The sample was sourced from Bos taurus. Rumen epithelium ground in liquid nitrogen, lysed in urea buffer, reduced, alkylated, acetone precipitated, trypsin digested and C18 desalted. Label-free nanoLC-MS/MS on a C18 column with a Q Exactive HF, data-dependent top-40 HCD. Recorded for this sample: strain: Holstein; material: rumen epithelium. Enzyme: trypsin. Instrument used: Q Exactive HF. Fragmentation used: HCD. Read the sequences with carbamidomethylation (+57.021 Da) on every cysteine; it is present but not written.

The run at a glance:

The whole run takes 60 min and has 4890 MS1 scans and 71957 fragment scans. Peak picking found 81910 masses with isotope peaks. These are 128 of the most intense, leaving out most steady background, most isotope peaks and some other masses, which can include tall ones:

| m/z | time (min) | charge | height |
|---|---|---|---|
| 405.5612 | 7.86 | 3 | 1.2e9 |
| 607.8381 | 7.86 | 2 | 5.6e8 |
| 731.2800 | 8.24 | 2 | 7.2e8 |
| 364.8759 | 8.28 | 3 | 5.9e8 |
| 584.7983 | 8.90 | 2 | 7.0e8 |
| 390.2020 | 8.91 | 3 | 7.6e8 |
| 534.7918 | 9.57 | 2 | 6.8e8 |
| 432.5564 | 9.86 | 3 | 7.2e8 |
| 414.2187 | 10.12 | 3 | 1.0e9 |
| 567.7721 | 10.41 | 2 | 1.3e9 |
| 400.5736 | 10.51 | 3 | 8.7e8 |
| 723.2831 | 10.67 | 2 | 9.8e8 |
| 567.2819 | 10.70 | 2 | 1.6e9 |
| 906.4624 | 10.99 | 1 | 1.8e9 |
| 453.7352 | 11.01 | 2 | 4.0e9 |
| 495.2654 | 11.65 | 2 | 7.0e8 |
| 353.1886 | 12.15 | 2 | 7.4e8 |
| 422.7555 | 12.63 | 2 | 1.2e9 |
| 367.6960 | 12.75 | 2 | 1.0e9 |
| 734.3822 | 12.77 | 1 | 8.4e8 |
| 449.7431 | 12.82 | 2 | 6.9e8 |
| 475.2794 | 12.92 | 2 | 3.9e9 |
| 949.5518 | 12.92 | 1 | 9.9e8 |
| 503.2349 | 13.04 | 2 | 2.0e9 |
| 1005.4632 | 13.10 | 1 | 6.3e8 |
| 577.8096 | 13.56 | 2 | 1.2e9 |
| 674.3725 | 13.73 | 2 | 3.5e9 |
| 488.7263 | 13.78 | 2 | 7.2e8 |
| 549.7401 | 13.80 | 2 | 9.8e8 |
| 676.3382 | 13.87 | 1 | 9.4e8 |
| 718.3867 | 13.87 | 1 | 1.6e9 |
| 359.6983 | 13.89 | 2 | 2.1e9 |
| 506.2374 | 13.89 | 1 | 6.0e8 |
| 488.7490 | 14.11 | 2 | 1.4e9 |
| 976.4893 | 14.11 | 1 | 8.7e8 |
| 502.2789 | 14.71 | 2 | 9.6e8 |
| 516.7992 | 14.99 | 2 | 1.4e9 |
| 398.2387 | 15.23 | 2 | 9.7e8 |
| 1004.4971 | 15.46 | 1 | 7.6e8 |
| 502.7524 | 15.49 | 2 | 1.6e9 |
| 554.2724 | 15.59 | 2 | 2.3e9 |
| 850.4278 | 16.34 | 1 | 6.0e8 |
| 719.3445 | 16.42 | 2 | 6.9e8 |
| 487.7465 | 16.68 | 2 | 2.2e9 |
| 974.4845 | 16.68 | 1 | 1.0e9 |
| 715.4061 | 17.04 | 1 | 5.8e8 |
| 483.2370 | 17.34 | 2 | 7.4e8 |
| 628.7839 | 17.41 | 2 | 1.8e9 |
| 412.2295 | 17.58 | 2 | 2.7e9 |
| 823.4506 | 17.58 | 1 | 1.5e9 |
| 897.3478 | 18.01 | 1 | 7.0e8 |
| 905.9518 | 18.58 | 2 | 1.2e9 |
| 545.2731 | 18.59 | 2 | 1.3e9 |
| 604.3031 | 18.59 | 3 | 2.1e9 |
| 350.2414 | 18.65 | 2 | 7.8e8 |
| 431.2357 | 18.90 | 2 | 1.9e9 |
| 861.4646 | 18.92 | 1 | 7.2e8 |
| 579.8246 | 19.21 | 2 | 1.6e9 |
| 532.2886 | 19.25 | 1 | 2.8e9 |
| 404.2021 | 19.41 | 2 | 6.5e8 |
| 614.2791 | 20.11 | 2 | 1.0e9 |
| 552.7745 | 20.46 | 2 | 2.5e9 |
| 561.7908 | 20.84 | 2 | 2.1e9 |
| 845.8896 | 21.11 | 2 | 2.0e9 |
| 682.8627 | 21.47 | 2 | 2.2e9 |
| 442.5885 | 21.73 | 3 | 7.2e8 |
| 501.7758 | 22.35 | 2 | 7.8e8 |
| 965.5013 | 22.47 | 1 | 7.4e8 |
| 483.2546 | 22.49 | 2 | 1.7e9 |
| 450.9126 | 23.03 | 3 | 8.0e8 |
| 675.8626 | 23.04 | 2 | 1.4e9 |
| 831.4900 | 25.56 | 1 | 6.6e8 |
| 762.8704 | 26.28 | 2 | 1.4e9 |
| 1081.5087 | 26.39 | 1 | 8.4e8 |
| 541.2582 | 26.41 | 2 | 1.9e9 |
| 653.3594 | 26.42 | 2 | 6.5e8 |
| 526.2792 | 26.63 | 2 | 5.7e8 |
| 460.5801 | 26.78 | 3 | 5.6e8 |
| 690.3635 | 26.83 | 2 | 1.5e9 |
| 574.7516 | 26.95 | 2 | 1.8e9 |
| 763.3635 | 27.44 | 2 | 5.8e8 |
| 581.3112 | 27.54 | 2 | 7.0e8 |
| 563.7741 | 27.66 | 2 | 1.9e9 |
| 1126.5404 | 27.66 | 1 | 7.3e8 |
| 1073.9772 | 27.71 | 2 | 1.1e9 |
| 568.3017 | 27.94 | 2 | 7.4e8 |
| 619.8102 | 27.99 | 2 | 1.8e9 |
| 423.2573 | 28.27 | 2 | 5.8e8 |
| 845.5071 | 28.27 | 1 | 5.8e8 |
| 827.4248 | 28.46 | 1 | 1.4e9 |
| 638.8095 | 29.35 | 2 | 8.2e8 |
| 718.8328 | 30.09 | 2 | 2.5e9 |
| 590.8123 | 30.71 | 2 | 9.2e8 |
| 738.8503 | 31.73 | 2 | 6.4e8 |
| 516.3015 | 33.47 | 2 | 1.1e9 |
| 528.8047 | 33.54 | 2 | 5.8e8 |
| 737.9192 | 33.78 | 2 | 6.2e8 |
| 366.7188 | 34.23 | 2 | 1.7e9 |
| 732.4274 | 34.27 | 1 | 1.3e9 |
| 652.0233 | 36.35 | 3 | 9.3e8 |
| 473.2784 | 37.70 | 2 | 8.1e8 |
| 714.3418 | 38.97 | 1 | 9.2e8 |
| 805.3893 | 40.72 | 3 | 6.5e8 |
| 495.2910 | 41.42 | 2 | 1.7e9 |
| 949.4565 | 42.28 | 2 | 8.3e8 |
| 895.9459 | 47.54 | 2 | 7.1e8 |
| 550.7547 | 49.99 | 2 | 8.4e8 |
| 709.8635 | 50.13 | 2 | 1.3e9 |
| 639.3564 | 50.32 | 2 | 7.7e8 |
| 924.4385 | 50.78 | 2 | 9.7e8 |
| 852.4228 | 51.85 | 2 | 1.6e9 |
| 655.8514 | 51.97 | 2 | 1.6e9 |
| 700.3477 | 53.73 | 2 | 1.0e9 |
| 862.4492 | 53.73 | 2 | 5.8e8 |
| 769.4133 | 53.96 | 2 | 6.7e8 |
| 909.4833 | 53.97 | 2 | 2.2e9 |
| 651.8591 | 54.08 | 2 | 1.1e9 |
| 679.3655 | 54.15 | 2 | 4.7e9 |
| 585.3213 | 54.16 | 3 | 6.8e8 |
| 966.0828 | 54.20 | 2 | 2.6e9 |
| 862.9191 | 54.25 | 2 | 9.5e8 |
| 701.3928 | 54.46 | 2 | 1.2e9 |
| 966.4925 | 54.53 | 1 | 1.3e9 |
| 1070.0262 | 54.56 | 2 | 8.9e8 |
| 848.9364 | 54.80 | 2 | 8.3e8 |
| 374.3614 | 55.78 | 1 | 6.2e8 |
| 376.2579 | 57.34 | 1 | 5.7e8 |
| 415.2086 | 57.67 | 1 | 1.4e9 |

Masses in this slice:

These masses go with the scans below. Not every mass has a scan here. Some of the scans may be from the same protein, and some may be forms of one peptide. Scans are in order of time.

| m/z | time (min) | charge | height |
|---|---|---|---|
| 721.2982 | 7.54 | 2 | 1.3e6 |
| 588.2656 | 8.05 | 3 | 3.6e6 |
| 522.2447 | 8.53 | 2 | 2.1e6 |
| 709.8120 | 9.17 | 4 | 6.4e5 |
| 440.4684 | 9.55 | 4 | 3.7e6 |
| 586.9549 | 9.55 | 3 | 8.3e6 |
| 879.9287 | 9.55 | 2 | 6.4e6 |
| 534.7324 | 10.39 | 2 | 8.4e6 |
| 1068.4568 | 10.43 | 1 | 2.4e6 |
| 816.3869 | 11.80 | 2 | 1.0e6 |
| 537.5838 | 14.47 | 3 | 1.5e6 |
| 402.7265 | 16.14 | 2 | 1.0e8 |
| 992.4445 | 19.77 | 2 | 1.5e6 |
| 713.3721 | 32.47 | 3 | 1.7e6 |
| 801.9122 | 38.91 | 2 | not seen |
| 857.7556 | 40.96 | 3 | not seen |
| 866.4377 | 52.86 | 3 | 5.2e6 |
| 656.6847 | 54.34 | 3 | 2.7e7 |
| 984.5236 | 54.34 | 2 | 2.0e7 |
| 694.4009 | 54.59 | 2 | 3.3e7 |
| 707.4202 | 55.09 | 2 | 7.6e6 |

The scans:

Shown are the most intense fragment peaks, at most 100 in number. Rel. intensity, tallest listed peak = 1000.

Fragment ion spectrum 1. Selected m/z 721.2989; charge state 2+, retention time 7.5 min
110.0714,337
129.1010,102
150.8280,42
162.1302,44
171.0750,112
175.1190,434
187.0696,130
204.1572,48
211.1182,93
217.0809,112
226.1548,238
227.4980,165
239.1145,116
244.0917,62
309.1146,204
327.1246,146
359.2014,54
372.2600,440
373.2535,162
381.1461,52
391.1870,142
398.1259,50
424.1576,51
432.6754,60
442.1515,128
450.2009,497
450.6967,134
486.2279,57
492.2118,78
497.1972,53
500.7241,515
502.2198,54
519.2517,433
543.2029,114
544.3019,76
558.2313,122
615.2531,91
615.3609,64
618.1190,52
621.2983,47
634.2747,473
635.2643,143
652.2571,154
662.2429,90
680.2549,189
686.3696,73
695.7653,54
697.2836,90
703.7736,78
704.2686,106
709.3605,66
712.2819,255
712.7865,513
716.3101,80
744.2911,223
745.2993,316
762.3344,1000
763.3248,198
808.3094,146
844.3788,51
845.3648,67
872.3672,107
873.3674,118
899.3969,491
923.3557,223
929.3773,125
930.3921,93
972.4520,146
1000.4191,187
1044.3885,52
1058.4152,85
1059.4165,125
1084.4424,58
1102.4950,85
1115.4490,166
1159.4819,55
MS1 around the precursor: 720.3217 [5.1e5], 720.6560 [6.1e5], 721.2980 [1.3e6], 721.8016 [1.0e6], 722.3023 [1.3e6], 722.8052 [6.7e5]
Candidates: {"[Gln->pyro-Glu]-QSQDTHQDQSER": "99%"}
From: Repetin (RPTN, A0A3Q1M4I0)
Peak assignments: y1 175.1190; y3 391.1870; y4 519.2517; y5 634.2747; y6 762.3344; y7 899.3969; y7^2 450.2009; y8 1000.4191; y8^2 500.7241; y9 1115.4490; y9^2 558.2313; b3 327.1246; b4 442.1515; b5 543.2029; b6 680.2549; b7 808.3094; b8 923.3557; y4-17 502.2198; y6-17 745.2993; y8-17^2 492.2118; b3-18 309.1146; b6-18 662.2429; a2 171.0750; precursor-18^2 712.2819; precursor-17^2 712.7865; TH-28 internal 211.1182; DT internal 217.0809; TH internal 239.1145; QD internal 244.0917; immonium H 110.0714
Probable co-eluting peptide: AREEEEQGEEGGDGAAGDPKK, charge 3, m/z 720.32; its peaks: y3 372.2600; b4 486.2279; y5 544.3019; b7 872.3672

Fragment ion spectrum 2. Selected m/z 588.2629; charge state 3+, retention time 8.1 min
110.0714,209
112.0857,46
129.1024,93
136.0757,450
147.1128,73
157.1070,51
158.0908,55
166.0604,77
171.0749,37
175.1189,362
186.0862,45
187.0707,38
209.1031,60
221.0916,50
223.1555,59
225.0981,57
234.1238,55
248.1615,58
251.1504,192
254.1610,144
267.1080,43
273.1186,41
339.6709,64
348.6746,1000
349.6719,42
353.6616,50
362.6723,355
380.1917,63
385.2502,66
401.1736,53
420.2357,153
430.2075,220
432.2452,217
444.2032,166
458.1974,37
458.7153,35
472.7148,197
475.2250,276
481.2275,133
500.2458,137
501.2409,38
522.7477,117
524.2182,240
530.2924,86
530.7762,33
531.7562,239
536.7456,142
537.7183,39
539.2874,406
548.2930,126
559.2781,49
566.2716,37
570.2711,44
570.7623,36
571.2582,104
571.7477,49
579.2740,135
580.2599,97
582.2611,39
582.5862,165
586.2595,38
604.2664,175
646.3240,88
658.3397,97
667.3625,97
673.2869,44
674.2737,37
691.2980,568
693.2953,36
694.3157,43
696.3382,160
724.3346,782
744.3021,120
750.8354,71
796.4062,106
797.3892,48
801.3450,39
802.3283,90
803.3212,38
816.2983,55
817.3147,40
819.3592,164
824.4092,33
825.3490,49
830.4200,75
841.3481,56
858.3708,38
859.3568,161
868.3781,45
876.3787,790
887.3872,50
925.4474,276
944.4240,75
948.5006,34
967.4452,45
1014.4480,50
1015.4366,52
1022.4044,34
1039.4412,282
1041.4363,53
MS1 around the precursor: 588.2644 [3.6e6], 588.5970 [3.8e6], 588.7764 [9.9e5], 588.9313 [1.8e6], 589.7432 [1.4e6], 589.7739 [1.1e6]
Candidates: {"LDRDSHYGQSEGQDR": "99%"}
From: Repetin (RPTN, A0A3Q1M4I0)
Peak assignments: y1 175.1189; y4 475.2250; y5 604.2664; y6 691.2980; y7 819.3592; y8 876.3787; y9 1039.4412; y14^2 825.3490; b4 500.2458; b6 724.3346; b6^2 362.6723; b7^2 444.2032; b8 944.4240; b8^2 472.7148; b9^2 536.7456; b10^2 580.2599; b12^2 673.2869; y1-18 157.1070; y1-17 158.0908; y2-17 273.1186; y3-17 401.1736; y4-17 458.1974; y5-18 586.2595; y6-17 674.2737; y7-18 801.3450; y7-17 802.3283; y8-18 858.3708; y8-17 859.3568; b10-18^2 571.2582; b10-17^2 571.7477; a6 696.3382; precursor-18^3 582.2611; precursor-17^3 582.5862; GQ internal 186.0862; EG internal 187.0707; YG internal 221.0916; SH internal 225.0981; immonium H 110.0714; immonium R-17 112.0857; immonium Y 136.0757

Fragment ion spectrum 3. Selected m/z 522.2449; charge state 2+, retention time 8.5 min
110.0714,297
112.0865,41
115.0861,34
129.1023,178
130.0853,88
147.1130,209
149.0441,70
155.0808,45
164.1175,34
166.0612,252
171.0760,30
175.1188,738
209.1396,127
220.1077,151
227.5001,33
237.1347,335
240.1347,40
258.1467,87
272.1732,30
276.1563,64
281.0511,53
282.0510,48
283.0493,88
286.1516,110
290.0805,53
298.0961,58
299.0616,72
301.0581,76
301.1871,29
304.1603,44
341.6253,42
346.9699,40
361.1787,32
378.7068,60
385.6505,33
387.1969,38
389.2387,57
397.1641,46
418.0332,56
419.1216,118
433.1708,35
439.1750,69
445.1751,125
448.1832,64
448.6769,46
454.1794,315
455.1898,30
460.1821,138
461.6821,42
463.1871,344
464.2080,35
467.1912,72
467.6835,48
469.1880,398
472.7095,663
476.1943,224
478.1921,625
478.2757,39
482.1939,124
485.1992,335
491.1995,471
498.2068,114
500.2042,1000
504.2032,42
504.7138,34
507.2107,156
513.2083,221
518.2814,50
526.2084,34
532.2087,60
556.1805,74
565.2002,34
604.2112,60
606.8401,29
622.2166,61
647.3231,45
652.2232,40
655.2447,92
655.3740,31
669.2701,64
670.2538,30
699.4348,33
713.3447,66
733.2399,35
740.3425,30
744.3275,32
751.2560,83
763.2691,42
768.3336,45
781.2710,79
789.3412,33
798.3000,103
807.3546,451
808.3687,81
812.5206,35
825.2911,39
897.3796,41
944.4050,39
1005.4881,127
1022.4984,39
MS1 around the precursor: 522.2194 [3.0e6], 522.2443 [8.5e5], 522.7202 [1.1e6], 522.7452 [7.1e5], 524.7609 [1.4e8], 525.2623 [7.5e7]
Candidates: {"VHCEELEK": "99%"}
From: Hook microtubule tethering protein 1 (HOOK1, E1BAT1)
Peak assignments: y1 147.1130; y2 276.1563; y3 389.2387; y4 518.2814; y5 647.3231; y6 807.3546; y7 944.4050; y7^2 472.7095; b2 237.1347; b3 397.1641; b4 526.2084; b5 655.2447; b6 768.3336; b7 897.3796; y1-18 129.1023; y1-17 130.0853; y2-18 258.1467; y6-18 789.3412; a2 209.1396; a6 740.3425; CEE internal 419.1216; CEEL internal 532.2087; HCEE internal 556.1805; immonium H 110.0714

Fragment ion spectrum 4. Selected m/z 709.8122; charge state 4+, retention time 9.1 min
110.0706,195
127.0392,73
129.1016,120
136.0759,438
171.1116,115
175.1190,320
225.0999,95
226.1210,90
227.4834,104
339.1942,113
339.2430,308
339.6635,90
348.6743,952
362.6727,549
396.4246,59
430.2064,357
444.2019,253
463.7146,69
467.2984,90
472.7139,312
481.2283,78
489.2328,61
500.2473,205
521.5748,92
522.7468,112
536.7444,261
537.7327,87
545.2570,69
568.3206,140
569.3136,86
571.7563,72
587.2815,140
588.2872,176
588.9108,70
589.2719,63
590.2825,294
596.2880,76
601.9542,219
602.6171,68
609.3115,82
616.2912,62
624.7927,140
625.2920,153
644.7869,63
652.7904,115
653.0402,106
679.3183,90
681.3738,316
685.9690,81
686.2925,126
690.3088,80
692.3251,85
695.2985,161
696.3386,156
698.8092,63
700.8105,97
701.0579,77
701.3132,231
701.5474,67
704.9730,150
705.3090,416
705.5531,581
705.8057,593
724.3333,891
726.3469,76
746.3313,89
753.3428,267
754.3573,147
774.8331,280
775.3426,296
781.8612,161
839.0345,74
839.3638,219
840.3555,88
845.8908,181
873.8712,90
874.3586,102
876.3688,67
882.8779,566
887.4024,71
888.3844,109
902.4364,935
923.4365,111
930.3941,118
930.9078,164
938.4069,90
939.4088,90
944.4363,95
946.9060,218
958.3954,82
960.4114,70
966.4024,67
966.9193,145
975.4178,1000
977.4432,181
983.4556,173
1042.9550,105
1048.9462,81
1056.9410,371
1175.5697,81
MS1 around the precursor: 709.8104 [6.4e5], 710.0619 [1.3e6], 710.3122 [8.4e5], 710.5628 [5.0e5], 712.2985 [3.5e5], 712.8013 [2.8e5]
Compared with scan 2, this peptide measures about 1073.45 Da heavier. Recurring here: scan 2's b4, b6, b6^2, b7^2, b8, b8^2, b9^2 and y1.
Candidates: {"LDRDSHYGQSEGQDRDSHYGQTER": "99%"}
From: Repetin (RPTN, A0A3Q1M4I0)
Peak assignments: y1 175.1190; y5 590.2825; y6 753.3428; y8 977.4432; y8^2 489.2328; y10^2 624.7927; y12^2 746.3313; y13^2 774.8331; y14^2 839.3638; y15^2 882.8779; y16^2 946.9060; y17^2 975.4178; y18^2 1056.9410; y18^3 704.9730; b4 500.2473; b5 587.2815; b6 724.3333; b6^2 362.6727; b7 887.4024; b7^2 444.2019; b8 944.4363; b8^2 472.7139; b9^2 536.7444; b11^2 644.7869; b16^2 930.3941; b18^3 695.2985; y8-17 960.4114; y9-18^2 537.7327; y15-18^2 873.8712; y15-17^2 874.3586; y16-17^2 938.4069; y17-18^2 966.4024; y17-17^2 966.9193; b8-18^2 463.7146; b10-17^2 571.7563; a6 696.3386; precursor-18^4 705.3090; precursor-17^4 705.5531; SH internal 225.0999; immonium H 110.0706; immonium Y 136.0759; y10^2 13C 625.2920; precursor-17^4 13C 705.8057

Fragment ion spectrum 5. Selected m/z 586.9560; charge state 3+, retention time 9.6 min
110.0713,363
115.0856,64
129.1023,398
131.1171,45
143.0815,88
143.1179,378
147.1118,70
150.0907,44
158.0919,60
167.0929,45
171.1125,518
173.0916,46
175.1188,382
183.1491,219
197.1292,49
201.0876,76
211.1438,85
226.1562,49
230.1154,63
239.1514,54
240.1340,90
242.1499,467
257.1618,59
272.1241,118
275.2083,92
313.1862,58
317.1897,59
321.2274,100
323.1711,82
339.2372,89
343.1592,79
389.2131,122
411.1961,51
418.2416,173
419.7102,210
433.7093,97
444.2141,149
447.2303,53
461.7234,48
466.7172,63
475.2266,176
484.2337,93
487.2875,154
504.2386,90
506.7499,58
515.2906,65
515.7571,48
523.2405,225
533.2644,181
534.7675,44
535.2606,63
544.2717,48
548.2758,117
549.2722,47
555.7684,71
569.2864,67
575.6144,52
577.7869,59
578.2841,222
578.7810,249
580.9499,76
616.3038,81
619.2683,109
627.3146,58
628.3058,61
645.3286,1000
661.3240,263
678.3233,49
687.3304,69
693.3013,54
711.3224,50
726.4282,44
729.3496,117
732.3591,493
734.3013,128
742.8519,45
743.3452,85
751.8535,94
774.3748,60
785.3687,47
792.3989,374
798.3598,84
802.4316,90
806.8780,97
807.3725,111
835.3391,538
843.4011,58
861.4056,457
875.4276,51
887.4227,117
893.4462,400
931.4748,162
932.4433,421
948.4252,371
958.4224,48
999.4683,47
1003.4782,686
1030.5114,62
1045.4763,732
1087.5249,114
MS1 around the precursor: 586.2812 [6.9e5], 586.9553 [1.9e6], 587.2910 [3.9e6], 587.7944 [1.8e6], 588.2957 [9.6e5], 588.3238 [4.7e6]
Candidates: {"KQEGTQGHTFPTNTGR": "99%"}
From: Repetin (RPTN, A0A3Q1M4I0)
Peak assignments: y1 175.1188; y4 447.2303; y5 548.2758; y6 645.3286; y6^2 323.1711; y7 792.3989; y8 893.4462; y9 1030.5114; y9^2 515.7571; y10 1087.5249; y13^2 687.3304; y14^2 751.8535; b2 257.1618; b5 544.2717; b7 729.3496; b8^2 433.7093; b9^2 484.2337; y1-17 158.0919; y6-18 627.3146; y6-17 628.3058; y8-18 875.4276; y9-18^2 506.7499; y10-18^2 535.2606; y13-18^2 678.3233; y14-18^2 742.8519; y14-17^2 743.3452; y15-18^2 806.8780; y15-17^2 807.3725; b2-18 239.1514; b2-17 240.1340; b9-18^2 475.2266; precursor-18^3 580.9499; immonium H 110.0713

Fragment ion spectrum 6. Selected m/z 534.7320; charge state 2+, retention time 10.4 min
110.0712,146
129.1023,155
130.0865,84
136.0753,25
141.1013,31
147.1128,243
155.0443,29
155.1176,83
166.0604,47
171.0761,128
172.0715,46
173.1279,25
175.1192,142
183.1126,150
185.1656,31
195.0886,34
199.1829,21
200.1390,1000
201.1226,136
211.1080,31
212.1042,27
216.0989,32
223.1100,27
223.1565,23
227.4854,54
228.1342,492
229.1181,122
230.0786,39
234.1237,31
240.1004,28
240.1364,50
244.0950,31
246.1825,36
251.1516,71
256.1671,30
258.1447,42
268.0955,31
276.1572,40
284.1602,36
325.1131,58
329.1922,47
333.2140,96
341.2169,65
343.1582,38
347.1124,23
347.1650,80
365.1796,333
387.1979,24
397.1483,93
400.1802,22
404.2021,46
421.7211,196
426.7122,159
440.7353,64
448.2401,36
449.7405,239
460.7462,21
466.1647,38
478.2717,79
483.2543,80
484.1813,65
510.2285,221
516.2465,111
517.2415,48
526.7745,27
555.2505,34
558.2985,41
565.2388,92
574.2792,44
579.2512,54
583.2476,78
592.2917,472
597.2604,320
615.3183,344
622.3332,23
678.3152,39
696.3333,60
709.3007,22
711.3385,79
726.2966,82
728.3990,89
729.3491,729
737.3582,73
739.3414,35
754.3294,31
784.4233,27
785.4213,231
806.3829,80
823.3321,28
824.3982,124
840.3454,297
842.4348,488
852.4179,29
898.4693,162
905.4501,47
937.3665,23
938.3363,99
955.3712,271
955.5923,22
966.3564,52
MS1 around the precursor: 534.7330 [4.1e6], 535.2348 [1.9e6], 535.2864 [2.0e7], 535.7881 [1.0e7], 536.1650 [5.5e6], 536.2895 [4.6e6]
Candidates: {"LDNESYGDR": "99%"}
From: Repetin (RPTN, A0A3Q1M4I0)
Peak assignments: y1 175.1192; y3 347.1650; y4 510.2285; y5 597.2604; y6 726.2966; y7 840.3454; y8 955.3712; b2 229.1181; b3 343.1582; y5-18 579.2512; y7-17 823.3321; y8-18 937.3665; y8-17 938.3363; b2-18 211.1080; a2 201.1226; immonium Y 136.0753
Probable co-eluting peptide: NIIHGSDSVK, charge 2, m/z 535.29; its peaks: y1 147.1128; b2 228.1342; y2 246.1825; y3 333.2140; b3 341.2169; y4 448.2401; b4 478.2717; y6 592.2917; y7 729.3491; b7 737.3582; y8 842.4348

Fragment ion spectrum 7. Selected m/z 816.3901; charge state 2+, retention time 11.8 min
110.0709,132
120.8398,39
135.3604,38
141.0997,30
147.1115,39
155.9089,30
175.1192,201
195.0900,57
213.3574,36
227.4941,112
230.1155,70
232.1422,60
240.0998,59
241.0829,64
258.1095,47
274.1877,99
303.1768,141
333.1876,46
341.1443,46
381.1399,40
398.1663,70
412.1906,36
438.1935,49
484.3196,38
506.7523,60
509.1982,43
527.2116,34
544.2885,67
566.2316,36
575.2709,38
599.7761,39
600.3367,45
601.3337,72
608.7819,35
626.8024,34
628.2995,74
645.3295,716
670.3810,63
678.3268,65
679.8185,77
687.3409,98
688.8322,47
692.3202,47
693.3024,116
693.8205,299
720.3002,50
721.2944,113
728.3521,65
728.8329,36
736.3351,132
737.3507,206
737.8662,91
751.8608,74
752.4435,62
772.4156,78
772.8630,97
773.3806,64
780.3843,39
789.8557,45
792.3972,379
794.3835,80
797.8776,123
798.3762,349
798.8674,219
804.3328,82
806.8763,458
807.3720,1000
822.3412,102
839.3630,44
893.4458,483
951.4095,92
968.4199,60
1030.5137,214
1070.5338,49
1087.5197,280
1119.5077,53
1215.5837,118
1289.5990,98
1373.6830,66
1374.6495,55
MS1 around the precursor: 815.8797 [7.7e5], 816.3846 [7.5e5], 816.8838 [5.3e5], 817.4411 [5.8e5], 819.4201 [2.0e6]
Candidates: {"QEGTQGHTFPTNTGR picked at isotope +1": "99%"}
From: Repetin (RPTN, A0A3Q1M4I0)
Peak assignments: y1 175.1192; y2 232.1422; y3 333.1876; y6 645.3295; y7 792.3972; y8 893.4458; y9 1030.5137; y10 1087.5197; y11 1215.5837; y13 1373.6830; y13^2 687.3409; y14^2 751.8608; b2 258.1095; b8 839.3630; b14^2 728.8329; y6-17 628.2995; y9-18^2 506.7523; y11-17^2 599.7761; y13-18^2 678.3268; b2-18 240.0998; b2-17 241.0829; b4-18 398.1663; b5-17 527.2116; b7-18 720.3002; b7-17 721.2944; b8-17 822.3412; b9-18 968.4199; a2 230.1155; precursor-18^2 806.8763; precursor-17^2 807.3720; GH internal 195.0900; immonium H 110.0709

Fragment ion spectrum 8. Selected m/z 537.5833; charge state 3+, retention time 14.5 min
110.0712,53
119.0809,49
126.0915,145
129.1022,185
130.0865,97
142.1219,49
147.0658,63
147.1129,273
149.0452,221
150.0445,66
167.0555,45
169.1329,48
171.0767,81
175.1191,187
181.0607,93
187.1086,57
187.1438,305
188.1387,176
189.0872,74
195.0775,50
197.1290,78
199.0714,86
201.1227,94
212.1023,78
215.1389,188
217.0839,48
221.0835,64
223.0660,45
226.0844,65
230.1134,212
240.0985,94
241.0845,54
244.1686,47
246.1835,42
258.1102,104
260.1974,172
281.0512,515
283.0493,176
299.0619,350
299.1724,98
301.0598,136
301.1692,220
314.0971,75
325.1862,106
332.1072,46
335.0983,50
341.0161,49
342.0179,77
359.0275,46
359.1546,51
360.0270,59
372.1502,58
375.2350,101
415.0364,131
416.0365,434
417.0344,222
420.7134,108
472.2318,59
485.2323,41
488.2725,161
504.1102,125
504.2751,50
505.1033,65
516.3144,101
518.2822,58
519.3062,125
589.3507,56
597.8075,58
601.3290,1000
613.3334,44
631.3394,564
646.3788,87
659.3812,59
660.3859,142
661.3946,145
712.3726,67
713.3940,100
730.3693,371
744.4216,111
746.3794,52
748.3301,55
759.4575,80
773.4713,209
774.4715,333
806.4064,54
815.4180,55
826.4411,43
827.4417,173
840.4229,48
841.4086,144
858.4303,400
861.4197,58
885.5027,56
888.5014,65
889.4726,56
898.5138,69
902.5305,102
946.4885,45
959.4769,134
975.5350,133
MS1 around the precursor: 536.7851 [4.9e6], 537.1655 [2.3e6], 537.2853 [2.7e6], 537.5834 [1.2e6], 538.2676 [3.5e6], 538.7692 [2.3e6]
Candidates: {"ENGDSTSLCKEELK picked at isotope +1": "85%"}
From: Repetin (RPTN, A0A3Q1M4I0)
Peak assignments: y1 147.1129; y2 260.1974; y4 518.2822; y5 646.3788; y6 806.4064; y10^2 597.8075; y1-18 129.1022; y1-17 130.0865; b2-18 226.0844

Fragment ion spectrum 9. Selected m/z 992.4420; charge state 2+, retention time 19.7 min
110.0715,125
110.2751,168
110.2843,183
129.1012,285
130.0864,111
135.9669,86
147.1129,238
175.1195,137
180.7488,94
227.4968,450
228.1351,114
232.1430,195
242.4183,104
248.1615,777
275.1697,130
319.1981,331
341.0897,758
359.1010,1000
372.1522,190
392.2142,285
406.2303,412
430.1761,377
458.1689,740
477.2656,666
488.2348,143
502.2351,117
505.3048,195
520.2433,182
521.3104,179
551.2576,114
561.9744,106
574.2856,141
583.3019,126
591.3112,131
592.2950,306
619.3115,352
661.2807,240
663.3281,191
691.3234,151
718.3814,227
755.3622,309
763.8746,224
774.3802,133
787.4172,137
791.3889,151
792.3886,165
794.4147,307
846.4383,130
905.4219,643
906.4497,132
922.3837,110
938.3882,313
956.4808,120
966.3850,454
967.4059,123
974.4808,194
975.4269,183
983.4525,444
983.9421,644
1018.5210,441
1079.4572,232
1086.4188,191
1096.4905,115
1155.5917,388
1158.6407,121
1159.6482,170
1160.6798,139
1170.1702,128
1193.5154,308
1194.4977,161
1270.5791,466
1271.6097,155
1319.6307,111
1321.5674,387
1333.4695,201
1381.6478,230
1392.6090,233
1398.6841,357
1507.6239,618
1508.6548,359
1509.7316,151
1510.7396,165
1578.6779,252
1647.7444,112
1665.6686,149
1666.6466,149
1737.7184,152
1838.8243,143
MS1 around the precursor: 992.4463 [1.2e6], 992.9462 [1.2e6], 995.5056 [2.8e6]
Candidates: {"CSQ[Ammonia-loss]VQQDHLNQADASATK": "75%"}
From: Hook microtubule tethering protein 1 (HOOK1, E1BAT1), if the peptide is right
Peak assignments: y1 147.1129; y2 248.1615; y3 319.1981; y4 406.2303; y5 477.2656; y6 592.2950; y7 663.3281; y8 791.3889; y9 905.4219; y10 1018.5210; y11 1155.5917; y12 1270.5791; y13 1398.6841; y14^2 763.8746; b3 359.1010; b4 458.1689; b8 966.3850; b9 1079.4572; b10 1193.5154; b11 1321.5674; b11^2 661.2807; b12 1392.6090; b13 1507.6239; b14 1578.6779; b15 1665.6686; y1-18 129.1012; y1-17 130.0864; y6-18 574.2856; y13-17 1381.6478; y13-17^2 691.3234; y14-17^2 755.3622; b3-18 341.0897; a4 430.1761; precursor-18^2 983.4525; precursor-17^2 983.9421; VQ internal 228.1351; QQD internal 372.1522; immonium H 110.0715

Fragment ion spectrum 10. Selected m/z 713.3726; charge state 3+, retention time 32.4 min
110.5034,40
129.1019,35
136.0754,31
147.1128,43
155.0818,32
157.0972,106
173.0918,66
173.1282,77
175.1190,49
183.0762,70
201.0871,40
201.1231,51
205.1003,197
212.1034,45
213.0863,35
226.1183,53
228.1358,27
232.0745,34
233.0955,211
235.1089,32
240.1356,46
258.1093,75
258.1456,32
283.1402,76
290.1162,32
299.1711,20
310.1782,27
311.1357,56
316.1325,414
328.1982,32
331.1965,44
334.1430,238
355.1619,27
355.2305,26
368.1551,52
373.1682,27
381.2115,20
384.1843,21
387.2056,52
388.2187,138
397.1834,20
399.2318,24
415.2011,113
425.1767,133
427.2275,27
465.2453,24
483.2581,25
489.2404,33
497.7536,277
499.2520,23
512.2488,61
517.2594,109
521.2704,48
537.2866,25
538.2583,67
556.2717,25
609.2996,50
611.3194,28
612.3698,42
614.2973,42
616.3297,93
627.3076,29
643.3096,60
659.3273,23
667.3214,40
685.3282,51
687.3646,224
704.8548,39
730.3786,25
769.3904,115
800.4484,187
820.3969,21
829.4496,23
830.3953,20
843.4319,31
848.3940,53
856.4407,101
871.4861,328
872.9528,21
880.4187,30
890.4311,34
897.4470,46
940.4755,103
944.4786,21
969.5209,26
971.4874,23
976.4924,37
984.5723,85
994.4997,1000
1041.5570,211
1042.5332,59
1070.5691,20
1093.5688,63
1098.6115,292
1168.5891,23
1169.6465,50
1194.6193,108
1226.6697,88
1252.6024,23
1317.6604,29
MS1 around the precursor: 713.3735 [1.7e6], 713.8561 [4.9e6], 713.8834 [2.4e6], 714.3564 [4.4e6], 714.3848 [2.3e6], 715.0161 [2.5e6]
Candidates: {"KQELIEDLQPDVNQNVQK": "90%"}
From: Hook microtubule tethering protein 1 (HOOK1, E1BAT1)
Peak assignments: y1 147.1128; y5 616.3297; y6 730.3786; y7 829.4496; y8 944.4786; y9^2 521.2704; b5 612.3698; b7 856.4407; b8 969.5209; b10 1194.6193; y1-18 129.1019; y2-17 258.1456; b2-17 240.1356
Probable co-eluting peptide: EAGAGGLAIAVEGPSK, charge 2, m/z 713.88; its peaks: b2 201.0871; b3 258.1093; y3 331.1965; y4 388.2187; y5 517.2594; b7 556.2717; b8 627.3076; y7 687.3646; y8 800.4484; y9 871.4861; y10 984.5723; y12 1098.6115; y13 1169.6465; y14 1226.6697

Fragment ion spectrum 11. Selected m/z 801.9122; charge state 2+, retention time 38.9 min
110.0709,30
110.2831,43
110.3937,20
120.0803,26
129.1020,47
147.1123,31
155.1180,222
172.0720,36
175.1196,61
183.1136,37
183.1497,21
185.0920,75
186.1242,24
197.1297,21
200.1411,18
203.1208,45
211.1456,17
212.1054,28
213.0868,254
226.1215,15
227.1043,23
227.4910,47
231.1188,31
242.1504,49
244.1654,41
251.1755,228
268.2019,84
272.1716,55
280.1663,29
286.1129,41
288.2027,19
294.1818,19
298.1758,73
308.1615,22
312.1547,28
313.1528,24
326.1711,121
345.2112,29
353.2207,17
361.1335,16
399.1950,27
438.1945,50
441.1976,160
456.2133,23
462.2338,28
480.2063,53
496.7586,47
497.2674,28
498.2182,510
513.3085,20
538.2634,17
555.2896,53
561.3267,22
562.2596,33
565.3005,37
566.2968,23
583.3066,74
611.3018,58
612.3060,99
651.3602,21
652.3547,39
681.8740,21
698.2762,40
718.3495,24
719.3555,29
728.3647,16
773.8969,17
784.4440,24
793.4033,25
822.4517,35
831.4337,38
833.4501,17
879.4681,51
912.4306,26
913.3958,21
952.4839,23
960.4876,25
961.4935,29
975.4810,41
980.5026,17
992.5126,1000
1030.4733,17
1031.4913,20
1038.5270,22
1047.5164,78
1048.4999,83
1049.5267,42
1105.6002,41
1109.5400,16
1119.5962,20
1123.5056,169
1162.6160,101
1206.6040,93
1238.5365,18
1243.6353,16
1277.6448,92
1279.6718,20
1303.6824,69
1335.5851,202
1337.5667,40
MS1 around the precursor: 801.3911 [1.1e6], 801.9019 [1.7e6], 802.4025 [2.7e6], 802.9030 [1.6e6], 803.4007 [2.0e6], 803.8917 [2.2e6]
Candidates: {"VPEDGVQLTEKMTR": "35%"}
From: Ciliosis and planar polarity effector complex subunit 1 (CPLANE1, F1MRT7), if the peptide is right
Peak assignments: y1 175.1196; y9 1105.6002; y10 1162.6160; y11 1277.6448; b2 197.1297; b3 326.1711; b4 441.1976; b5 498.2182; b3-18 308.1615; b5-18 480.2063; a3 298.1758; precursor-17^2 793.4033

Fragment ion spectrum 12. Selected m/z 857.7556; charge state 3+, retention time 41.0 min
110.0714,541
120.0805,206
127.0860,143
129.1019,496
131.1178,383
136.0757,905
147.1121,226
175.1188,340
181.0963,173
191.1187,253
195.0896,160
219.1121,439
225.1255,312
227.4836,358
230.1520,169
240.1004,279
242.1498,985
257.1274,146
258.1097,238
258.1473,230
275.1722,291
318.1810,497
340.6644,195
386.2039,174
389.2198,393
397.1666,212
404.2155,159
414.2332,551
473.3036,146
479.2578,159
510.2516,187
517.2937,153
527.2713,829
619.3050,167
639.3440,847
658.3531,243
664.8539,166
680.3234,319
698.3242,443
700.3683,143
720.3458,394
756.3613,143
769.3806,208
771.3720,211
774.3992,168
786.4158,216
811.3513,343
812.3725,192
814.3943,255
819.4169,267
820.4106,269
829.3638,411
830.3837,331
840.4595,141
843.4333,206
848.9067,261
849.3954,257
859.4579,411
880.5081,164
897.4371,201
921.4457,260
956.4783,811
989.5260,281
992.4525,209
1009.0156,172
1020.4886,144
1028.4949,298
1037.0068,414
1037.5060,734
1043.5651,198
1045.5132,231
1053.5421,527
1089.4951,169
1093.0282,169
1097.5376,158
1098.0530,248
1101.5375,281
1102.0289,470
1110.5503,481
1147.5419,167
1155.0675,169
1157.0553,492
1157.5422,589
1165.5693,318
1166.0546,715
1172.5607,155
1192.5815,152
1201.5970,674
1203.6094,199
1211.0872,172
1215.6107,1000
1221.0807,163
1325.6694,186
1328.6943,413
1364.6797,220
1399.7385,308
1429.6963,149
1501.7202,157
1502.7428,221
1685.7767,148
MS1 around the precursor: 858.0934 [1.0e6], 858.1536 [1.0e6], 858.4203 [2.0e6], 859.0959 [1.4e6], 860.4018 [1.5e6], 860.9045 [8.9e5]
Candidates: {"LQQEGTENERIEELQEQLEQK": "90%"}
From: Hook microtubule tethering protein 1 (HOOK1, E1BAT1)
Peak assignments: y1 147.1121; y2 275.1722; y3 404.2155; y4 517.2937; y6 774.3992; y17^2 1037.0068; y18^2 1101.5375; y19^2 1165.5693; b2 242.1498; y1-18 129.1019; y2-17 258.1473; y3-18 386.2039; y17-17^2 1028.4949; y18-17^2 1093.0282; y19-17^2 1157.0553; y20-17^2 1221.0807; b2-17 225.1255; y17^2 13C 1037.5060

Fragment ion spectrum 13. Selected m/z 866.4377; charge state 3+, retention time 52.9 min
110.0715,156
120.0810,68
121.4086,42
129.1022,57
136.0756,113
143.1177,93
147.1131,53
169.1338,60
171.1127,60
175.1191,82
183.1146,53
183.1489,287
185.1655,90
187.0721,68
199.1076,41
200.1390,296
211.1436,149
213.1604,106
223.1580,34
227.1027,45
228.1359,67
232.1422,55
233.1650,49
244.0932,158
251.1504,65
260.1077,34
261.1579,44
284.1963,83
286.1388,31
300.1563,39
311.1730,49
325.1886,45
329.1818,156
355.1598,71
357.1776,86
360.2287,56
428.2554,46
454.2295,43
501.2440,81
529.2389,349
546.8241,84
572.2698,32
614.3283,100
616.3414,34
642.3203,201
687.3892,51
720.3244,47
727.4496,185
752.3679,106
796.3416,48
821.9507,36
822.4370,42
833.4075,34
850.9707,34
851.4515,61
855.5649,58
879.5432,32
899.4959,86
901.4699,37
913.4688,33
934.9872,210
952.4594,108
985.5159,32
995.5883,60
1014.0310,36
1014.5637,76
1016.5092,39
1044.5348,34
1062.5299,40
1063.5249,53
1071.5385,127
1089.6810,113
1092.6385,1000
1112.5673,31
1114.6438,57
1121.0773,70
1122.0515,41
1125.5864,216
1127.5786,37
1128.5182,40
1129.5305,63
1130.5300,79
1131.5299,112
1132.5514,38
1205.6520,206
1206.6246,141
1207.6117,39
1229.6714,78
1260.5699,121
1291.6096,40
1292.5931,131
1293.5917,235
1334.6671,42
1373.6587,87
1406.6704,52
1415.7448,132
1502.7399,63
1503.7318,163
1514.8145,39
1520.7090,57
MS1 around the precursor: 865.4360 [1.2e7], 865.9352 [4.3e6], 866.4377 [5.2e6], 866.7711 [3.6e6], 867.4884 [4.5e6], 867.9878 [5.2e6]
Candidates: {"GEGIVN[Deamidated]GTPEQVWDCVKPLAGTLR": "98%"}
From: StAR-related lipid transfer protein 5 (STARD5, A1A4M6)
Peak assignments: y1 175.1191; y7 727.4496; y10 1114.6438; y11 1229.6714; y12 1415.7448; y13 1514.8145; y14^2 821.9507; y16^2 934.9872; y17^2 985.5159; y18^2 1014.0310; y19^2 1071.5385; y20^2 1121.0773; b2 187.0721; b3 244.0932; b4 357.1776; y19-18^2 1062.5299; y20-17^2 1112.5673; a4 329.1818

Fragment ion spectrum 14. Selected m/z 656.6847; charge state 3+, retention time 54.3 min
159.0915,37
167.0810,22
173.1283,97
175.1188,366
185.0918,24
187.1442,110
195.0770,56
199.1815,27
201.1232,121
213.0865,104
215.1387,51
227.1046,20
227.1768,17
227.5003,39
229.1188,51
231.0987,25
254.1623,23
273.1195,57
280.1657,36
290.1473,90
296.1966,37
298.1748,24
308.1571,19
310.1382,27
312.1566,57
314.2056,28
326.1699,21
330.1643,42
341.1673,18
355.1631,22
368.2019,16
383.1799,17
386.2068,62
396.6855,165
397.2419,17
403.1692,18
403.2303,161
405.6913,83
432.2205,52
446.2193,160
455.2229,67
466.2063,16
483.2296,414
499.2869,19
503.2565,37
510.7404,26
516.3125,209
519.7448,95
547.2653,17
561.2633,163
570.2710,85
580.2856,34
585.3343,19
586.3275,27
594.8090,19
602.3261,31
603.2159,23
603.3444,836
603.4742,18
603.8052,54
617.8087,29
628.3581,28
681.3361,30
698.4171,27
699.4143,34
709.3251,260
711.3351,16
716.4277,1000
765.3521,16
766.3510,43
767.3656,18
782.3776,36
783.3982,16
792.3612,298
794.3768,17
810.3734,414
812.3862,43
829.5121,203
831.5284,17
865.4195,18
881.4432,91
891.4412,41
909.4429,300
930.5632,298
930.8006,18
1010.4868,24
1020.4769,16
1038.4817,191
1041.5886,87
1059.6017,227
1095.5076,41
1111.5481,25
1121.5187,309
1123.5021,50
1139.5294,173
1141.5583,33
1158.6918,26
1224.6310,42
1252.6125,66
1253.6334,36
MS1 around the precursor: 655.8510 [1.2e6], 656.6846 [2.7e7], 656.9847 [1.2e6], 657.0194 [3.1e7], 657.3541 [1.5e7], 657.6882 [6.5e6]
Candidates: {"RPNDPETVETILSLLDR": "99%"}
From: Repetin (RPTN, A0A3Q1M4I0)
Peak assignments: y1 175.1188; y2 290.1473; y3 403.2303; y4 516.3125; y5 603.3444; y6 716.4277; y7 829.5121; y8 930.5632; y9 1059.6017; b2 254.1623; b3 368.2019; b4 483.2296; b5 580.2856; b6 709.3251; b6^2 355.1631; b7 810.3734; b7^2 405.6913; b8 909.4429; b8^2 455.2229; b9 1038.4817; b9^2 519.7448; b10 1139.5294; b10^2 570.2710; b11 1252.6125; y2-17 273.1195; y3-17 386.2068; y4-17 499.2869; y5-18 585.3343; y6-18 698.4171; y9-18 1041.5886; b4-17 466.2063; b7-18 792.3612; b7-18^2 396.6855; b8-18^2 446.2193; b9-18 1020.4769; b9-18^2 510.7404; b10-18 1121.5187; b10-18^2 561.2633; b11-18^2 617.8087; a7 782.3776; a8 881.4432; a9 1010.4868; TV-28 internal 173.1283; DP-28 internal 185.0918; TI-28 internal 187.1442; IL-28 internal 199.1815; TV internal 201.1232; DP internal 213.0865; TI internal 215.1387; IL internal 227.1768; VE internal 229.1188; ET internal 231.0987; ILS-18 internal 296.1966; ETV-18 internal 312.1566; ILS internal 314.2056; ETV internal 330.1643

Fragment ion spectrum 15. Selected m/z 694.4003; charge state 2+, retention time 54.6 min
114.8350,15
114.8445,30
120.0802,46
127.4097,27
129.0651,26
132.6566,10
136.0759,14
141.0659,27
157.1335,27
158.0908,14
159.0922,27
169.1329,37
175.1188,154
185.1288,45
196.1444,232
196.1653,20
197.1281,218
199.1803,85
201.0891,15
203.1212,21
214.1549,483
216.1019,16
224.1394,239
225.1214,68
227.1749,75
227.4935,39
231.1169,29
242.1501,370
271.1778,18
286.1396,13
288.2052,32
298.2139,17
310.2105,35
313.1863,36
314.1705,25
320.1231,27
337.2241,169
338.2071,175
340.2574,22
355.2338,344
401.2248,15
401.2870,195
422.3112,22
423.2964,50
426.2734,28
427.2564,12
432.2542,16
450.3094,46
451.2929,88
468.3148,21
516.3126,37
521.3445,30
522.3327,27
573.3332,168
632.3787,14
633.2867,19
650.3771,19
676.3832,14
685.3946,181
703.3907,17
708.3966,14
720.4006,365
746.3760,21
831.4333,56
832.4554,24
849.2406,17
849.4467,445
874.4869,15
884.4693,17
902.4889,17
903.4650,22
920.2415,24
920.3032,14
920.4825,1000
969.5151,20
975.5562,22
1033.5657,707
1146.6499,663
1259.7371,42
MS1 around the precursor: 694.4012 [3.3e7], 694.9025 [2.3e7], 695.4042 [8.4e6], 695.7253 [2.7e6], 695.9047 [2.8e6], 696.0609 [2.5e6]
Candidates: {"QLLLAEFGDILR": "99%"}
From: Repetin (RPTN, A0A3Q1M4I0)
Peak assignments: y1 175.1188; y2 288.2052; y3 401.2870; y4 516.3126; y5 573.3332; y6 720.4006; y7 849.4467; y8 920.4825; y9 1033.5657; y10 1146.6499; y11 1259.7371; b2 242.1501; b3 355.2338; b4 468.3148; y1-17 158.0908; y2-17 271.1778; y7-18 831.4333; y8-17 903.4650; b2-18 224.1394; b2-17 225.1214; b3-18 337.2241; b3-17 338.2071; b4-18 450.3094; b4-17 451.2929; b5-18 521.3445; b5-17 522.3327; a2 214.1549; precursor-18^2 685.3946; LA-28 internal 157.1335; LA internal 185.1288; LL-28 internal 199.1803; LL internal 227.1749; GDI internal 286.1396; LLA internal 298.2139; LAE internal 314.1705; FGD internal 320.1231; LLL internal 340.2574; LLAE internal 427.2564; immonium F 120.0802

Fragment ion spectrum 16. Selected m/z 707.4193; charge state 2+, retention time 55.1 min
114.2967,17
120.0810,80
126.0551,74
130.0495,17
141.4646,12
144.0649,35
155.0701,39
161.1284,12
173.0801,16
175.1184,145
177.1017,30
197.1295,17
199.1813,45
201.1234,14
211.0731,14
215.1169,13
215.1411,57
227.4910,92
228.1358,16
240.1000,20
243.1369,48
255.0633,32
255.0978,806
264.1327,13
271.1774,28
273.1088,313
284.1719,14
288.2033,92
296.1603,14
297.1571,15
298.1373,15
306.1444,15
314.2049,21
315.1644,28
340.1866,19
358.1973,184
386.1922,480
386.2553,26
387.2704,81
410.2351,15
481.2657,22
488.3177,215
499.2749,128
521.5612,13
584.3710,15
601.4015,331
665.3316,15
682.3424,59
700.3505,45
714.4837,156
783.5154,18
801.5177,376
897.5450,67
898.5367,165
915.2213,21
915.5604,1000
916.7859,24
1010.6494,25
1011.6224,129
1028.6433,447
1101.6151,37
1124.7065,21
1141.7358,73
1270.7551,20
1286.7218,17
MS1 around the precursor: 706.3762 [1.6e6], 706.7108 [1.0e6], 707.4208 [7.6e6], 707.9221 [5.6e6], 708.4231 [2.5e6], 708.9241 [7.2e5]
Candidates: {"[Acetyl]-TELLNSILTVIR": "99%"}
From: Repetin (RPTN, A0A3Q1M4I0)
Peak assignments: y1 175.1184; y2 288.2033; y3 387.2704; y4 488.3177; y5 601.4015; y6 714.4837; y7 801.5177; y8 915.5604; y9 1028.6433; y10 1141.7358; b1 144.0649; b2 273.1088; b3 386.1922; b4 499.2749; b6 700.3505; y2-17 271.1774; y5-17 584.3710; y8-18 897.5450; y8-17 898.5367; y9-17 1011.6224; y10-17 1124.7065; b2-18 255.0978; b4-18 481.2657; b6-18 682.3424; a3 358.1973; SI internal 201.1234; LN internal 228.1358; LNS-18 internal 297.1571; SIL internal 314.2049; LNS internal 315.1644

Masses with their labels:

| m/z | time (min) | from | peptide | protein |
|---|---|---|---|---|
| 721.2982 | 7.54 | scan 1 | [Gln->pyro-Glu]-QSQDTHQDQSER | RPTN |
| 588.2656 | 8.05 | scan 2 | LDRDSHYGQSEGQDR | RPTN |
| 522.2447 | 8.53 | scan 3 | VHCEELEK | HOOK1 |
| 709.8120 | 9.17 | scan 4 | LDRDSHYGQSEGQDRDSHYGQTER | RPTN |
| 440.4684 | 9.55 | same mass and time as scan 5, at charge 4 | KQEGTQGHTFPTNTGR | RPTN |
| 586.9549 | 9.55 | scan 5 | KQEGTQGHTFPTNTGR | RPTN |
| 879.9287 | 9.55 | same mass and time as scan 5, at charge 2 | KQEGTQGHTFPTNTGR | RPTN |
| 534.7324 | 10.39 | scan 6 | LDNESYGDR | RPTN |
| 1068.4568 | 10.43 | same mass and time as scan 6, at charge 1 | LDNESYGDR | RPTN |
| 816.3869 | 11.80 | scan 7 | QEGTQGHTFPTNTGR picked at isotope +1 | RPTN |
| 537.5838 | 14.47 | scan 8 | ENGDSTSLCKEELK picked at isotope +1 | RPTN |
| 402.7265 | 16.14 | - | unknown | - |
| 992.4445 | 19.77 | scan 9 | CSQ[Ammonia-loss]VQQDHLNQADASATK (uncertain) | HOOK1, if the peptide is right |
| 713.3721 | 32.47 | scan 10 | KQELIEDLQPDVNQNVQK | HOOK1 |
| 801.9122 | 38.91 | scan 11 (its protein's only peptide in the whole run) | VPEDGVQLTEKMTR (only a guess) | CPLANE1, if the peptide is right (rests on one peptide) |
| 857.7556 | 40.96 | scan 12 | LQQEGTENERIEELQEQLEQK | HOOK1 |
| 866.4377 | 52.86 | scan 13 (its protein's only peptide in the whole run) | GEGIVN[Deamidated]GTPEQVWDCVKPLAGTLR | STARD5 (rests on one peptide) |
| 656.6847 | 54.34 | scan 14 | RPNDPETVETILSLLDR | RPTN |
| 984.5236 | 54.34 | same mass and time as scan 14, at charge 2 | RPNDPETVETILSLLDR | RPTN |
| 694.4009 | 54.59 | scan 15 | QLLLAEFGDILR | RPTN |
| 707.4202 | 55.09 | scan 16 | [Acetyl]-TELLNSILTVIR | RPTN |

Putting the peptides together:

- Scans 1, 2, 4, 5, 6, 7, 8, 14, 15 and 16: 10 peptides of Repetin (RPTN, A0A3Q1M4I0). These scans cover residues 2-13, 21-63, 89-97, 104-119, 140-151 and 164-187 of its 1236 residues.
- Scans 3, 10 and 12: 3 peptides of Hook microtubule tethering protein 1 (HOOK1, E1BAT1). These scans cover residues 273-280, 479-499 and 567-584 of its 728 residues. Scan 9 may belong here too.